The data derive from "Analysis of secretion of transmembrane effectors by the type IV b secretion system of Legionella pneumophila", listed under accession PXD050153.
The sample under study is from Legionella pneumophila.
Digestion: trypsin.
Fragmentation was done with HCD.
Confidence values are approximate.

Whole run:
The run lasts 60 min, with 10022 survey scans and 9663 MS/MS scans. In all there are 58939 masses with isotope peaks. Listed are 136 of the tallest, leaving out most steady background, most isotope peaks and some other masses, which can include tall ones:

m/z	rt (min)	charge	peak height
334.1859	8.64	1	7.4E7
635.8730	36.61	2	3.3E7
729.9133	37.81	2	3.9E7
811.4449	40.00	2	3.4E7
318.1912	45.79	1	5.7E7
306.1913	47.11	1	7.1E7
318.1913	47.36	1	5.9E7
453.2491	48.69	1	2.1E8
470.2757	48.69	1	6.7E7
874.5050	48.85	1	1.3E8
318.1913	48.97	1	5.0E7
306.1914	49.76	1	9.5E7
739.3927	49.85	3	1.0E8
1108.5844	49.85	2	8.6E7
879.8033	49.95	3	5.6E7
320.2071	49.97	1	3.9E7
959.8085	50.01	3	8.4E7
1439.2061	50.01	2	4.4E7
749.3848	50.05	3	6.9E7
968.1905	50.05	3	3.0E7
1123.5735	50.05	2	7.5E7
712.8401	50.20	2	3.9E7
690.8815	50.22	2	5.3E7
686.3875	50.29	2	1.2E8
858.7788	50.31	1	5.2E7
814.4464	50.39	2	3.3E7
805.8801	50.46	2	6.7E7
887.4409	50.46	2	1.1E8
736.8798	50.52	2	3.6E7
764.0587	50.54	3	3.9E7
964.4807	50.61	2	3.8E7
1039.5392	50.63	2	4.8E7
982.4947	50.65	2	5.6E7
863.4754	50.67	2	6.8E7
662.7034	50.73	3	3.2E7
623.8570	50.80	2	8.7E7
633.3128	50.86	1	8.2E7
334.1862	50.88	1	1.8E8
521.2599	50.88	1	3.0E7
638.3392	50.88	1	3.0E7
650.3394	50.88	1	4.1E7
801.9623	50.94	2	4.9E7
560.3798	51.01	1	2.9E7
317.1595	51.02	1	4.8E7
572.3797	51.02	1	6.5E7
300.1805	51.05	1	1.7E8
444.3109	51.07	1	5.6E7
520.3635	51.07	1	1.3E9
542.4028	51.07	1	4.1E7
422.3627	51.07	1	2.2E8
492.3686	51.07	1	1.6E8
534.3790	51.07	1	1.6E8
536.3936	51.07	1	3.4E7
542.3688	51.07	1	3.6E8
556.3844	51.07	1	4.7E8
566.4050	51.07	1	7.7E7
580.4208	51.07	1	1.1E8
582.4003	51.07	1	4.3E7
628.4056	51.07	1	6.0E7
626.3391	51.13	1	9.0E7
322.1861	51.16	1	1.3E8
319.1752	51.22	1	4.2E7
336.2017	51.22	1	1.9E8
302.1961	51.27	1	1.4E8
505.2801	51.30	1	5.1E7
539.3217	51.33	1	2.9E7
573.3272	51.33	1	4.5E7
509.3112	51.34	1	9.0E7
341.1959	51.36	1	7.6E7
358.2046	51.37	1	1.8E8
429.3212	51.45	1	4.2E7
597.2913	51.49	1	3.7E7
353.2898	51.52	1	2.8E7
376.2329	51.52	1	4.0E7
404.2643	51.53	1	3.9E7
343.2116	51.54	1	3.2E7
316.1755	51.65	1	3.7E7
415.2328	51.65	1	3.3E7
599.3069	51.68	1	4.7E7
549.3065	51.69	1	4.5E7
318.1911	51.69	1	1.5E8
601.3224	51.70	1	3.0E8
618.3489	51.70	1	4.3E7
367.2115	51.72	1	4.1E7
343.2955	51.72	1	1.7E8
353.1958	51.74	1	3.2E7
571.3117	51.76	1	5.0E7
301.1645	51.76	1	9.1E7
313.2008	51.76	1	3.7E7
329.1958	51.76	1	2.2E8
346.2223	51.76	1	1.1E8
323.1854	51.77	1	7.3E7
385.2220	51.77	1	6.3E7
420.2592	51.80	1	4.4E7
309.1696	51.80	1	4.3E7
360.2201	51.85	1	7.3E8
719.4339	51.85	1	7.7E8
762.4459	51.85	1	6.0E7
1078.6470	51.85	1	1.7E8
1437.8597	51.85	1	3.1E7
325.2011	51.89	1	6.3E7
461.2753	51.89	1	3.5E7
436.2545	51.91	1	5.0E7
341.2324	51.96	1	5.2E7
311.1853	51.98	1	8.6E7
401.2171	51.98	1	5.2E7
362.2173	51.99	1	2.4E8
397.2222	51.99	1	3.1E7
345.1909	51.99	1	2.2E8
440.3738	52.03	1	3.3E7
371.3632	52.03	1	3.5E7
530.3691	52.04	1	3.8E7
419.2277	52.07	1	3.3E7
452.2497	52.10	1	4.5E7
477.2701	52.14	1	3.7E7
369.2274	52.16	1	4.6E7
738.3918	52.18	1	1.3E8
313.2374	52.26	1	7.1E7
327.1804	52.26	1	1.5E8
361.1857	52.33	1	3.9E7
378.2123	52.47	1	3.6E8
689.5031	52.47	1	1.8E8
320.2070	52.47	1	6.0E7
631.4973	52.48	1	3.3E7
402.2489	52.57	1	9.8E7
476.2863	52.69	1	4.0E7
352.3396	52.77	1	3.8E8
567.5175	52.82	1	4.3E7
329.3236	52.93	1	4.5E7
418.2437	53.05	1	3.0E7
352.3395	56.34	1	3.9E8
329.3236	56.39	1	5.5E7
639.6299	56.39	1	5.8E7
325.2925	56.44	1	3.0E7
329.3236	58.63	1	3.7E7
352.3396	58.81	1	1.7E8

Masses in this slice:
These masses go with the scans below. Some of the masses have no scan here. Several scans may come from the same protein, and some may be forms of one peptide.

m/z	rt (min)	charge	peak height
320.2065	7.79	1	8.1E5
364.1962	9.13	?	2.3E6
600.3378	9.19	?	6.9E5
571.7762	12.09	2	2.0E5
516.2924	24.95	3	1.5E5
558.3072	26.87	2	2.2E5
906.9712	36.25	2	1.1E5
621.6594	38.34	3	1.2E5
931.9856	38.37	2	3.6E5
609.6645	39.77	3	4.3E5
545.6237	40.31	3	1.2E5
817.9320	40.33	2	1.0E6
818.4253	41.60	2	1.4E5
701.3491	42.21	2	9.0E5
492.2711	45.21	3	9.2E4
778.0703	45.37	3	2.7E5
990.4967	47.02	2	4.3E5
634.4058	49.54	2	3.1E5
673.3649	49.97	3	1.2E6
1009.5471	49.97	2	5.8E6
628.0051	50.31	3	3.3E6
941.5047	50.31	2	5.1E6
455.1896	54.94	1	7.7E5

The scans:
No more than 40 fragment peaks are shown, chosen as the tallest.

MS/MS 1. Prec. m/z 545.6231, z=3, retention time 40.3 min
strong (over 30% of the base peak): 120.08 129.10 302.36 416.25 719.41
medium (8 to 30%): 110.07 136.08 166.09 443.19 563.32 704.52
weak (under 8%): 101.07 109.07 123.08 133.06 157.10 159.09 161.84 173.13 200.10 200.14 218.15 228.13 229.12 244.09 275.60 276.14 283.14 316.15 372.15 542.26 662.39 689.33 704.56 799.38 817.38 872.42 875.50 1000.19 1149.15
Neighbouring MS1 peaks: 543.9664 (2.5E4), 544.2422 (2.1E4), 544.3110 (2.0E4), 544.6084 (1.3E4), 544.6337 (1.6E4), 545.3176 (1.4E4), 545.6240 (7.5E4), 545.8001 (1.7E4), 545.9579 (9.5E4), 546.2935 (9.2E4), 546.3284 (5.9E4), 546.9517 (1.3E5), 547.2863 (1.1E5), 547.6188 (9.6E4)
Identified fragments: 218.15 y2 +AK; 416.25 y4 +PT; 563.32 y5 +F; 662.39 y6 +V; 719.41 y7 +G; 875.50 y9 +GV; 244.09 b2 +DQ; 372.15 b3 +Q; 443.19 b4 +A; 542.26 b5 +V; 689.33 b6 +F; 817.38 b8 +AG; 129.10 y1-H2O; 200.14 y2-H2O; 799.38 b8-H2O; 157.10 internal-GV; 200.10 internal-QA; 228.13 internal-AGV; 276.14 internal-FAG; 101.07 Imm-Q; 120.08 Imm-F
Match: DQQAVFAGVGVFPTAK (confidence 99%)

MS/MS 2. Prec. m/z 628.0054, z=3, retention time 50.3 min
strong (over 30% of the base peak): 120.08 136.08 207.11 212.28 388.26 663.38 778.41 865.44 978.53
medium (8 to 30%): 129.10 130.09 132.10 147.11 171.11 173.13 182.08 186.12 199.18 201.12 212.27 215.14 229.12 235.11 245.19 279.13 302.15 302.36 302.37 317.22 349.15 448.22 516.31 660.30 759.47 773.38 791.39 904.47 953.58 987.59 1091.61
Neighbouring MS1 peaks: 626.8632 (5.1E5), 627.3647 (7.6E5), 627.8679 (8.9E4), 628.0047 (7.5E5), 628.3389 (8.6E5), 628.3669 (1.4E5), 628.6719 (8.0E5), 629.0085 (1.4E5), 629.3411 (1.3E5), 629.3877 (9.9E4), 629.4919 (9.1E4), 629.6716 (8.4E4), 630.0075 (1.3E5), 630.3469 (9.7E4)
Identified fragments: 147.11 y1 +K; 317.22 y3 +GL; 388.26 y4 +A; 516.31 y5 +Q; 663.38 y6 +F; 778.41 y7 +D; 865.44 y8 +S; 978.53 y9 +L; 1091.61 y10 +L; 235.11 b2 +AY; 349.15 b3 +N; 448.22 b4 +V; 791.39 b7 +ETL; 904.47 b8 +L; 129.10 y1-H2O; 130.09 y1-NH3; 660.30 b6-H2O; 773.38 b7-H2O; 207.11 a2; 171.11 internal-GL; 173.13 internal-LS-CO; 201.12 internal-LS; 215.14 internal-TL; 229.12 internal-VE; 120.08 Imm-F; 136.08 Imm-Y
Match: AYNVETLLLSDFQAGLK (confidence 99%)

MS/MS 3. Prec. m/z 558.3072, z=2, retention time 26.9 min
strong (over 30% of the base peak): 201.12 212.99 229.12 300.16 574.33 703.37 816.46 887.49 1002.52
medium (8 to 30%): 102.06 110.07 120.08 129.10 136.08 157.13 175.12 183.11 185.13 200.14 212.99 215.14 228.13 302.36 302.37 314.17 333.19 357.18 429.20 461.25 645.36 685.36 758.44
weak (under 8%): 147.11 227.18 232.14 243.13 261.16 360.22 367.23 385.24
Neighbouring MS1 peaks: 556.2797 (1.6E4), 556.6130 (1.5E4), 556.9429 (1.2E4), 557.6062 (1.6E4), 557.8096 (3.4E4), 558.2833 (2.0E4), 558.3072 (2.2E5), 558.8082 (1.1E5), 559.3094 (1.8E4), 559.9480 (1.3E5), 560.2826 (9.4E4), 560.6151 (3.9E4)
Identified fragments: 175.12 y1 +R; 232.14 y2 +G; 333.19 y3 +T; 461.25 y4 +Q; 574.33 y5 +L; 703.37 y6 +E; 816.46 y7 +L; 887.49 y8 +A; 1002.52 y9 +D; 229.12 b2 +LD; 300.16 b3 +A; 685.36 y6-H2O; 201.12 a2; 157.13 internal-AL-CO; 185.13 internal-AL; 215.14 internal-LE-CO; 243.13 internal-LE; 314.17 internal-ALE; 429.20 internal-DALE; 102.06 Imm-E
Match: LDALELQTGR (confidence 99%)

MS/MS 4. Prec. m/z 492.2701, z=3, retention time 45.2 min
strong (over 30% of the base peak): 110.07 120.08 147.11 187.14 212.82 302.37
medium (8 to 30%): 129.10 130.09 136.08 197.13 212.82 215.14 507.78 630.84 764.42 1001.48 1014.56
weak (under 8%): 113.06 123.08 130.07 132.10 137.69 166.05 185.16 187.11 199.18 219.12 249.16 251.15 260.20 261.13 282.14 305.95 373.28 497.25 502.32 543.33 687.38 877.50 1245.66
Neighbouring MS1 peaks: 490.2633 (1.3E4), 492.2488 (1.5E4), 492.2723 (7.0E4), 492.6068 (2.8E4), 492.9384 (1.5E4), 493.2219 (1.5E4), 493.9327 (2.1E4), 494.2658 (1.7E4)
Identified fragments: 147.11 y1 +K; 260.20 y2 +I; 373.28 y3 +L; 187.14 y3++; 502.32 y4 +E; 764.42 y6 +FD; 877.50 y7 +L; 1014.56 y8 +H; 507.78 y8++; 630.84 y10++ +M[+15.9949]V; 687.38 y11++ +L; 215.14 b2 +TL; 129.10 y1-H2O; 130.09 y1-NH3; 197.13 b2-H2O; 251.15 internal-HL; 261.13 internal-LM[+15.9949]; 497.25 internal-LM[+15.9949]VH; 110.07 Imm-H; 120.08 Imm-F
Match: TLM[+15.9949]VHLFDELIK (confidence 99%)

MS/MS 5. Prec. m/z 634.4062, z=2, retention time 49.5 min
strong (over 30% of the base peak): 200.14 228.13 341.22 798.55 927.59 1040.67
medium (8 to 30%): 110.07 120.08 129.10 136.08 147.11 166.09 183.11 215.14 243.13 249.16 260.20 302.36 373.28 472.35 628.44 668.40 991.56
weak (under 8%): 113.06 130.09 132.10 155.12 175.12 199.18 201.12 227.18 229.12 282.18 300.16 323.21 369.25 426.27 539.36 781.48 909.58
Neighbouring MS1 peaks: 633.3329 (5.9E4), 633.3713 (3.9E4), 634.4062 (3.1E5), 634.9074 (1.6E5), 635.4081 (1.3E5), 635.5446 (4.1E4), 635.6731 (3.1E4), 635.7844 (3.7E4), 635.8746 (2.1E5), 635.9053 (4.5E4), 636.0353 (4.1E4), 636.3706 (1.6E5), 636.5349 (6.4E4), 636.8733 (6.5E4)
Identified fragments: 147.11 y1 +K; 260.20 y2 +I; 373.28 y3 +I; 472.35 y4 +V; 628.44 y6 +GV; 798.55 y8 +GL; 927.59 y9 +E; 1040.67 y10 +L; 228.13 b2 +NL; 341.22 b3 +L; 129.10 y1-H2O; 130.09 y1-NH3; 909.58 y9-H2O; 323.21 b3-H2O; 200.14 a2; 199.18 internal-LL-CO; 215.14 internal-LE-CO; 227.18 internal-LL; 243.13 internal-LE; 300.16 internal-LEG; 369.25 internal-LGVV
Match: NLLEGLGVVIIK (confidence 99%)

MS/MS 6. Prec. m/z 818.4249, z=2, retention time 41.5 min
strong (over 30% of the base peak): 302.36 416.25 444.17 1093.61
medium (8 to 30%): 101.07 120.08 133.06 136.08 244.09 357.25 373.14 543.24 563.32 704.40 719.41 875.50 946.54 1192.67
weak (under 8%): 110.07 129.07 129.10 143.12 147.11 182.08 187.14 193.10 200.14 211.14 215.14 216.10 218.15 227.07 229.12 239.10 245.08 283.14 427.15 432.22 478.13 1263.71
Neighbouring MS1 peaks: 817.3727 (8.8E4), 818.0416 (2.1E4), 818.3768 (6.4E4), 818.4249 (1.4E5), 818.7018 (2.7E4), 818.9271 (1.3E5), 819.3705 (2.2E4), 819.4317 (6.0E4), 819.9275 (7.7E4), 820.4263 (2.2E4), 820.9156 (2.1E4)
Against scan 1, the neutral mass is about 0.99 Da heavier. The peaks in common include scan 1's b2, y2, y4, y5, y7 and y9. Moved by the same mass: that scan's b3 to 373.14, b4 to 444.17, b5 to 543.24.
Identified fragments: 147.11 y1 +K; 218.15 y2 +A; 416.25 y4 +PT; 563.32 y5 +F; 719.41 y7 +GV; 875.50 y9 +GV; 946.54 y10 +A; 1093.61 y11 +F; 1192.67 y12 +V; 1263.71 y13 +A; 244.09 b2 +DQ; 373.14 b3 +Q[+0.9840]; 444.17 b4 +A; 543.24 b5 +V; 129.10 y1-H2O; 200.14 y2-H2O; 227.07 b2-NH3; 427.15 b4-NH3; 216.10 a2; 129.07 internal-AG; 101.07 Imm-Q; 120.08 Imm-F
Match: DQQ[+0.9840]AVFAGVGVFPTAK (confidence 55%); DQ[+0.9840]QAVFAGVGVFPTAK (confidence 40%)

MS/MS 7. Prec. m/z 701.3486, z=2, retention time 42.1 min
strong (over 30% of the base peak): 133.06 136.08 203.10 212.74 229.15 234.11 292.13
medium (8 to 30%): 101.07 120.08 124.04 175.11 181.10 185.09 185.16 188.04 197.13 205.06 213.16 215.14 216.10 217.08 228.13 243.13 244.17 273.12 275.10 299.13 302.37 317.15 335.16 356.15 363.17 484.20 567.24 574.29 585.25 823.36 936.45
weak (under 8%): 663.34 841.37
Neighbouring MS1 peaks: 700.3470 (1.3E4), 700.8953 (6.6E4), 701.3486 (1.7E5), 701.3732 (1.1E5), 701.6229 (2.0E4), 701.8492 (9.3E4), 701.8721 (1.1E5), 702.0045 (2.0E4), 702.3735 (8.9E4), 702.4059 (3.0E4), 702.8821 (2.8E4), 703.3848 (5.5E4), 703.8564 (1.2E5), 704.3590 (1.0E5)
Identified fragments: 133.06 y1 +N; 234.11 y2 +T; 335.16 y3 +T; 292.13 b2 +YQ; 363.17 b3 +A; 841.37 b7; 216.10 y2-H2O; 217.08 y2-NH3; 317.15 y3-H2O; 275.10 b2-NH3; 823.36 b7-H2O; 936.45 b8-H2O; 175.11 internal-TT-CO; 185.09 internal-TT-H2O; 197.13 internal-IT-H2O; 203.10 internal-TT; 215.14 internal-IT; 243.13 internal-EL; 101.07 Imm-Q; 120.08 Imm-F; 136.08 Imm-Y
Match: YQATFTELITTN (confidence 99%)

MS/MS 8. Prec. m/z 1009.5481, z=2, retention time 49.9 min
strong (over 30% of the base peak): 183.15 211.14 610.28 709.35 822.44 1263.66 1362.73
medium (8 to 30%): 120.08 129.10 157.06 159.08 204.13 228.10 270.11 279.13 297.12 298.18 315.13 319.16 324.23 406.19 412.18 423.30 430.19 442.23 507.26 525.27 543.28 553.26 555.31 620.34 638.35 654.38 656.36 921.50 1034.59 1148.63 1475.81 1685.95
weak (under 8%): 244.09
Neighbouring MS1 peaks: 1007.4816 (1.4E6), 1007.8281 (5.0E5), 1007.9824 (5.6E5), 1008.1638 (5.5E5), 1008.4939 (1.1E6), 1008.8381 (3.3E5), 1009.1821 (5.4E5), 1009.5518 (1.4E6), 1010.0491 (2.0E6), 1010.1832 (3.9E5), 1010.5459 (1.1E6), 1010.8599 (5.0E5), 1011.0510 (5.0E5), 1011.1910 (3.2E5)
Identified fragments: 204.13 y2 +GK; 319.16 y3 +D; 406.19 y4 +S; 553.26 y5 +F; 610.28 y6 +G; 709.35 y7 +V; 822.44 y8 +L; 921.50 y9 +V; 1034.59 y10 +L; 1148.63 y11 +N; 1263.66 y12 +D; 1362.73 y13 +V; 1475.81 y14 +I; 1685.95 y16 +PI; 159.08 b2 +AS; 430.19 b5 +SSP; 543.28 b6 +I; 656.36 b7 +I; 129.10 y1-H2O; 228.10 b3-H2O; 315.13 b4-H2O; 412.18 b5-H2O; 525.27 b6-H2O; 638.35 b7-H2O; 183.15 internal-PI-CO; 211.14 internal-PI; 298.18 internal-SPI; 324.23 internal-PII; 423.30 internal-PIIV; 442.23 internal-IVDN; 120.08 Imm-F
Match: ASSSPIIVDNLVLVGFSDGK (confidence 99%)

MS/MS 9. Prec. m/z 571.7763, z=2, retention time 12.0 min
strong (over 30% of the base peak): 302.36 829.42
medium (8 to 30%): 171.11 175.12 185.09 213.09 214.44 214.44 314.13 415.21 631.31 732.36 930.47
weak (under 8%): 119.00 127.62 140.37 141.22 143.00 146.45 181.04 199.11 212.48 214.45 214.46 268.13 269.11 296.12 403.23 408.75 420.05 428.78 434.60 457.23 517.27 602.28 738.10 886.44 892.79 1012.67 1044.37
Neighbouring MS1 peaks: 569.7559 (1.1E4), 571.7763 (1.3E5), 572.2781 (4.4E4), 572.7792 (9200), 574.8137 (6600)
Identified fragments: 175.12 y1 +R; 403.23 y3 +ID; 517.27 y4 +N; 631.31 y5 +N; 732.36 y6 +T; 829.42 y7 +P; 415.21 y7++; 930.47 y8 +T; 213.09 b2 +DP; 314.13 b3 +T; 296.12 b3-H2O; 185.09 a2; 171.11 internal-PT-CO; 199.11 internal-PT
Match: DPTPTNNIDR (confidence 99%)

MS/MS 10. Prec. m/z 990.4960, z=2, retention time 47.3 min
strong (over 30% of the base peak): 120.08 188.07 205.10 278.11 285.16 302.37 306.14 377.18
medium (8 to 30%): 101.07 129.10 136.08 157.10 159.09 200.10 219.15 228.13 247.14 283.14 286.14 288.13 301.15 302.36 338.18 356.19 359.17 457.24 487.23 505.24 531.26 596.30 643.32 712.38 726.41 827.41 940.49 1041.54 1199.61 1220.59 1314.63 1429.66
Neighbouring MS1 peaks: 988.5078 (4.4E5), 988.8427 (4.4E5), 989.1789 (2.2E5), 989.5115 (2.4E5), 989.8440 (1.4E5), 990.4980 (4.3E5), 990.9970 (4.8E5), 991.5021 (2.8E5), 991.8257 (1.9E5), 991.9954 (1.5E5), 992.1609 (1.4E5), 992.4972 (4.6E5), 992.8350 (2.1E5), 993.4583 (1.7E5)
Identified fragments: 205.10 y1 +W; 306.14 y2 +T; 505.24 y4 +QA; 278.11 b2 +YN; 377.18 b3 +V; 1220.59 b13; 288.13 y2-H2O; 487.23 y4-H2O; 643.32 y6-H2O; 1041.54 y10-NH3; 359.17 b3-H2O; 531.26 b5-H2O; 129.10 internal-VG-CO; 157.10 internal-VG; 200.10 internal-QA; 228.13 internal-NL; 283.14 internal-QAT-H2O; 285.16 internal-GVQ; 301.15 internal-QAT; 356.19 internal-GANL; 101.07 Imm-Q; 136.08 Imm-Y; 159.09 Imm-W
Match: YNVTASGTAGANLVGVQATW (confidence 90%)

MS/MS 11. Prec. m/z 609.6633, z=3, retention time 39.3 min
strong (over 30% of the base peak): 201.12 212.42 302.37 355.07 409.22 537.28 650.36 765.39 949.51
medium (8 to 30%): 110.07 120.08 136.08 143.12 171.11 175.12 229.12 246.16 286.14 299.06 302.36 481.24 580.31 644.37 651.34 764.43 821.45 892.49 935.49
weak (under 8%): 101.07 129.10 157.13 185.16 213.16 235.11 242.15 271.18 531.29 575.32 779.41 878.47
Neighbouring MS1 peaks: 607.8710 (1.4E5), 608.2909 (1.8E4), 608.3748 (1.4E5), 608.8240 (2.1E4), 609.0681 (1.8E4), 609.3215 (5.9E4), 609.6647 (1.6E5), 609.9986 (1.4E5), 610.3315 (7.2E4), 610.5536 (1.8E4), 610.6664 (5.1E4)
Identified fragments: 175.12 y1 +R; 246.16 y2 +A; 409.22 y3 +Y; 537.28 y4 +Q; 650.36 y5 +L; 765.39 y6 +D; 878.47 y7 +L; 935.49 y8 +G; 481.24 b4; 580.31 b5 +V; 651.34 b6 +A; 764.43 b7 +L; 821.45 b8 +G; 892.49 b9 +A; 949.51 b10 +G; 143.12 internal-VA-CO; 171.11 internal-VA; 201.12 internal-LD-CO; 229.12 internal-LD; 235.11 internal-YA; 242.15 internal-LQ; 286.14 internal-GLD; 101.07 Imm-Q; 110.07 Imm-H; 136.08 Imm-Y
Match: LTEHVALGAGLDLQYAR (confidence 99%)

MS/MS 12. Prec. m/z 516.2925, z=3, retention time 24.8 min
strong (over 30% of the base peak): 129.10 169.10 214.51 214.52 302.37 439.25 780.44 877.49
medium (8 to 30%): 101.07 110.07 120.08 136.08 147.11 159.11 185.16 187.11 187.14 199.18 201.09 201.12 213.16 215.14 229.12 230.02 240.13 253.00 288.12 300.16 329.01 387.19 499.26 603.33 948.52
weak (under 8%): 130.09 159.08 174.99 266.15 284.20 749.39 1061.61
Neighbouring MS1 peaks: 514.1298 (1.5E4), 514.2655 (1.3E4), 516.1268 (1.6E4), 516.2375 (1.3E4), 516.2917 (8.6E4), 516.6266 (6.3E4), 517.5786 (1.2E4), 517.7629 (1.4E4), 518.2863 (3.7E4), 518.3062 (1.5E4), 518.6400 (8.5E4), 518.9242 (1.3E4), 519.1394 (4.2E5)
Identified fragments: 147.11 y1 +K; 499.26 y4 +SHQ; 780.44 y7 +PAI; 877.49 y8 +P; 439.25 y8++; 948.52 y9 +A; 1061.61 y10 +L; 187.11 b2 +VS; 387.19 b4 +AE; 129.10 y1-H2O; 130.09 y1-NH3; 169.10 b2-H2O; 240.13 b3-H2O; 159.11 a2; 159.08 internal-SA; 185.16 internal-VL-CO; 201.09 internal-AE; 201.12 internal-IS; 213.16 internal-VL; 229.12 internal-EV; 266.15 internal-APP; 284.20 internal-VLA; 288.12 internal-SAE; 300.16 internal-AEV; 603.33 internal-PPAISH; 101.07 Imm-Q; 110.07 Imm-H
Match: VSAEVLAPPAISHQK (confidence 65%); VSAEVLAPPALSHQK (confidence 35%)

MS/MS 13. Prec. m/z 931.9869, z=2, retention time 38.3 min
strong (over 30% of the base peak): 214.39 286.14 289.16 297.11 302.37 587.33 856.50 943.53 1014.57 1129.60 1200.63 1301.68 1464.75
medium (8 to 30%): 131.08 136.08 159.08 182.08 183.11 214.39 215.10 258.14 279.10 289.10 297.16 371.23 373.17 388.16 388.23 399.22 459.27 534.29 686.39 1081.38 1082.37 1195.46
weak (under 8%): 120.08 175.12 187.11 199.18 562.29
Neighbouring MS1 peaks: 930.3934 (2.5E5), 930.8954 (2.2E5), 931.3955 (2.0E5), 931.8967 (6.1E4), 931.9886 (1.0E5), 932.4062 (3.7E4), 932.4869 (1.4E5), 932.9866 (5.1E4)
Identified fragments: 175.12 y1 +R; 289.16 y2 +N; 388.23 y3 +V; 459.27 y4 +A; 587.33 y5 +Q; 686.39 y6 +V; 856.50 y8 +GL; 943.53 y9 +S; 1014.57 y10 +A; 1129.60 y11 +D; 1200.63 y12 +A; 1301.68 y13 +T; 1464.75 y14 +Y; 286.14 b3 +GDI; 399.22 b4 +I; 562.29 b5 +Y; 258.14 a3; 371.23 a4; 534.29 a5; 131.08 internal-AS-CO; 159.08 internal-AS; 136.08 Imm-Y
Match: GDIIYTADASGLVQAVNR (confidence 99%)

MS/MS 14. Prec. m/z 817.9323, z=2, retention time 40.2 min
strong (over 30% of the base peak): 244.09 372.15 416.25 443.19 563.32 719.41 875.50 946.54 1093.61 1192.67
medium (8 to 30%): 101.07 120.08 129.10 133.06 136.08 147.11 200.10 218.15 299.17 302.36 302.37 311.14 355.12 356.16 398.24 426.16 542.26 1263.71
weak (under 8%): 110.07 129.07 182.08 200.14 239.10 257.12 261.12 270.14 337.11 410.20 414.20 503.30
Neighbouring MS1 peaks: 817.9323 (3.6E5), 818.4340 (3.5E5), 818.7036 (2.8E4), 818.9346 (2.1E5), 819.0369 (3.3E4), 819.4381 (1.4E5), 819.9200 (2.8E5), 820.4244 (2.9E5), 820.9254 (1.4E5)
Same neutral mass as scan 1, at another charge and at about the same time. Recurring here: scan 1's b3, b4, b5, y2, y4, y5, y7 and y9.
Identified fragments: 147.11 y1 +K; 218.15 y2 +A; 416.25 y4 +PT; 563.32 y5 +F; 719.41 y7 +GV; 875.50 y9 +GV; 946.54 y10 +A; 1093.61 y11 +F; 1192.67 y12 +V; 1263.71 y13 +A; 244.09 b2 +DQ; 372.15 b3 +Q; 443.19 b4 +A; 542.26 b5 +V; 129.10 y1-H2O; 200.14 y2-H2O; 398.24 y4-H2O; 355.12 b3-NH3; 426.16 b4-NH3; 129.07 internal-AG; 200.10 internal-QA; 257.12 internal-QQ; 270.14 internal-PTA; 299.17 internal-QAV; 101.07 Imm-Q; 120.08 Imm-F
Match: DQQAVFAGVGVFPTAK (confidence 99%)

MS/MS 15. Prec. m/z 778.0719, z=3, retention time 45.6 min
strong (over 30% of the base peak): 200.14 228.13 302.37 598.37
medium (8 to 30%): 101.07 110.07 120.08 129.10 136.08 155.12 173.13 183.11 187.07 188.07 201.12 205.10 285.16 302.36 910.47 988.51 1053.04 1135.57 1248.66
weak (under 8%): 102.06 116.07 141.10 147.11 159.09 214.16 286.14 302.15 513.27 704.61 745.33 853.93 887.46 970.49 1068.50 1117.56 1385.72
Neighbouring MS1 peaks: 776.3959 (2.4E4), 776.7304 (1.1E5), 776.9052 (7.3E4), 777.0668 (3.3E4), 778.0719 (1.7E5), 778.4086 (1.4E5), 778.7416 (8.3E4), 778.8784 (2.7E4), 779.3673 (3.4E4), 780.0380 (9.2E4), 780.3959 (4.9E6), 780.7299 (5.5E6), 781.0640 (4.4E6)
Identified fragments: 598.37 y5; 887.46 y8 +SSD; 988.51 y9 +T; 1135.57 y10 +F; 1248.66 y11 +L; 1385.72 y12 +H; 853.93 y15++ +GYT; 910.47 y16++ +I; 1053.04 y19++ +GLD; 228.13 b2 +NI; 285.16 b3 +G; 513.27 b5 +LD; 970.49 y9-H2O; 1117.56 y10-H2O; 200.14 a2; 286.14 internal-GLD; 110.07 Imm-H; 120.08 Imm-F; 136.08 Imm-Y
Match: NIGLDIGYTHLFTSSDPVINR (confidence 99%)

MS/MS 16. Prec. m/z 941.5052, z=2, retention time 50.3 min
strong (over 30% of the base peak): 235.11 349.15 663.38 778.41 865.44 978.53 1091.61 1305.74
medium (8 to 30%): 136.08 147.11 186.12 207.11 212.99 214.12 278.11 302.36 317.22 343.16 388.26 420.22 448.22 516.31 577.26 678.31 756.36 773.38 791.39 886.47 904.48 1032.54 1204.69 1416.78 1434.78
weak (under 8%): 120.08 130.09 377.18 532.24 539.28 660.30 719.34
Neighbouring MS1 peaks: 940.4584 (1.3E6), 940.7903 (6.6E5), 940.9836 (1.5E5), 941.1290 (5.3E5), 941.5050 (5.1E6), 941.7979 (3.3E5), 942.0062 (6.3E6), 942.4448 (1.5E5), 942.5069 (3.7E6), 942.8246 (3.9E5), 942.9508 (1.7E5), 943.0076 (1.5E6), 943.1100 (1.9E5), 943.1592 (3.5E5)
The same neutral mass as scan 2, at another charge and at about the same time. Shared peaks include scan 2's y3, y4, y5, y6, y7, y8, y9 and y10.
Identified fragments: 147.11 y1 +K; 317.22 y3 +GL; 388.26 y4 +A; 516.31 y5 +Q; 663.38 y6 +F; 778.41 y7 +D; 865.44 y8 +S; 978.53 y9 +L; 1091.61 y10 +L; 1204.69 y11 +L; 1305.74 y12 +T; 1434.78 y13 +E; 235.11 b2 +AY; 349.15 b3 +N; 448.22 b4 +V; 577.26 b5 +E; 678.31 b6 +T; 791.39 b7 +L; 904.48 b8 +L; 130.09 y1-NH3; 1416.78 y13-H2O; 660.30 b6-H2O; 773.38 b7-H2O; 886.47 b8-H2O; 207.11 a2; 420.22 a4; 186.12 internal-NV-CO; 214.12 internal-NV; 278.11 internal-YN; 343.16 internal-NVE; 377.18 internal-YNV; 120.08 Imm-F; 136.08 Imm-Y
Match: AYNVETLLLSDFQAGLK (confidence 99%)

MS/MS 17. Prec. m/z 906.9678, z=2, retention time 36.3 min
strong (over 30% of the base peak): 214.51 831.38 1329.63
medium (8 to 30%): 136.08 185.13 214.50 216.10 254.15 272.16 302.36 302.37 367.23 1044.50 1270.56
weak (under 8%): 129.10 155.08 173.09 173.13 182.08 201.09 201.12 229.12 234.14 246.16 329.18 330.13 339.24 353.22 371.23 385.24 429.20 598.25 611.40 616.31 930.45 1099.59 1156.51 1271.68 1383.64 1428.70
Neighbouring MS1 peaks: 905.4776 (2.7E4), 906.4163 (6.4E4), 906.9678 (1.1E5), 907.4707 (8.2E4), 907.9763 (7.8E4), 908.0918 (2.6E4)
Identified fragments: 234.14 y2 +SK; 831.38 y8; 930.45 y9 +V; 1044.50 y10 +N; 1329.63 y13 +GDI; 1428.70 y14 +V; 185.13 b2 +AL; 272.16 b3 +S; 385.24 b4 +I; 129.10 y1-H2O; 254.15 b3-H2O; 367.23 b4-H2O; 155.08 internal-PG; 173.09 internal-EA-CO; 173.13 internal-LS-CO; 201.09 internal-EA; 201.12 internal-LS; 229.12 internal-DI; 598.25 internal-PGQEAD
Match: ALSIVGDINVPGQEADSK (confidence 90%)

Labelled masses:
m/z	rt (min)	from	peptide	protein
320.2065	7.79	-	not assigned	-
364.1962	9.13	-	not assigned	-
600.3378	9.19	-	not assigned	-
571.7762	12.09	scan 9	DPTPTNNIDR	Transporter (A0A128XDU8)
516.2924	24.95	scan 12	VSAEVLAPPAISHQK (I or L uncertain)	bamB
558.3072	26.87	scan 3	LDALELQTGR	bamB
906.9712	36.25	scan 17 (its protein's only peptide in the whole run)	ALSIVGDINVPGQEADSK	SdeD (Q5ZSK8) (rests on one peptide)
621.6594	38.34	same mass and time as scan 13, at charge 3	GDIIYTADASGLVQAVNR	a variant or close relative of bamB
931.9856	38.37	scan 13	GDIIYTADASGLVQAVNR	a variant or close relative of bamB
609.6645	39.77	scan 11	LTEHVALGAGLDLQYAR	Transporter (A0A128XDU8)
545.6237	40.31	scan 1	DQQAVFAGVGVFPTAK	Transporter (A0A128XDU8)
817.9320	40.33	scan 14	DQQAVFAGVGVFPTAK	Transporter (A0A128XDU8)
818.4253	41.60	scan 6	DQQ[+0.9840]AVFAGVGVFPTAK (site uncertain)	Transporter (A0A128XDU8)
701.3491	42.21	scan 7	YQATFTELITTN	Transporter (A0A128XDU8)
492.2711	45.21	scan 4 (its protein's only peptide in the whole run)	TLM[+15.9949]VHLFDELIK	Type IV pilus assembly protein PilN (A0A378K2G2) (rests on one peptide)
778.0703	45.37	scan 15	NIGLDIGYTHLFTSSDPVINR	Transporter (A0A128XDU8)
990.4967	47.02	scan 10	YNVTASGTAGANLVGVQATW	Transporter (A0A128XDU8)
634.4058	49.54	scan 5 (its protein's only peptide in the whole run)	NLLEGLGVVIIK	pheT (rests on one peptide)
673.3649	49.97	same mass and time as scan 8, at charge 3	ASSSPIIVDNLVLVGFSDGK	a variant or close relative of bamB
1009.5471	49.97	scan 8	ASSSPIIVDNLVLVGFSDGK	a variant or close relative of bamB
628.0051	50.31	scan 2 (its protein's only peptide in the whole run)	AYNVETLLLSDFQAGLK	Lysosomal dipeptide transporter MFSD1 (A0A2S6FBV6) (rests on one peptide)
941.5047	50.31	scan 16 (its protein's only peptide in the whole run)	AYNVETLLLSDFQAGLK	Lysosomal dipeptide transporter MFSD1 (A0A2S6FBV6) (rests on one peptide)
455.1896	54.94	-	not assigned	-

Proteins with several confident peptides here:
- Scans 1, 6, 7, 9, 10, 11, 14 and 15: 6 peptides of Transporter (JBJ86_07890, A0A128XDU8). These scans cover residues 82-97, 169-180, 189-205, 400-409, 432-452 and 462-481 of its 492 residues.
- Scans 3, 8, 12 and 13: 4 peptides of Outer membrane protein assembly factor BamB (bamB, Q5X521) or of its close relatives.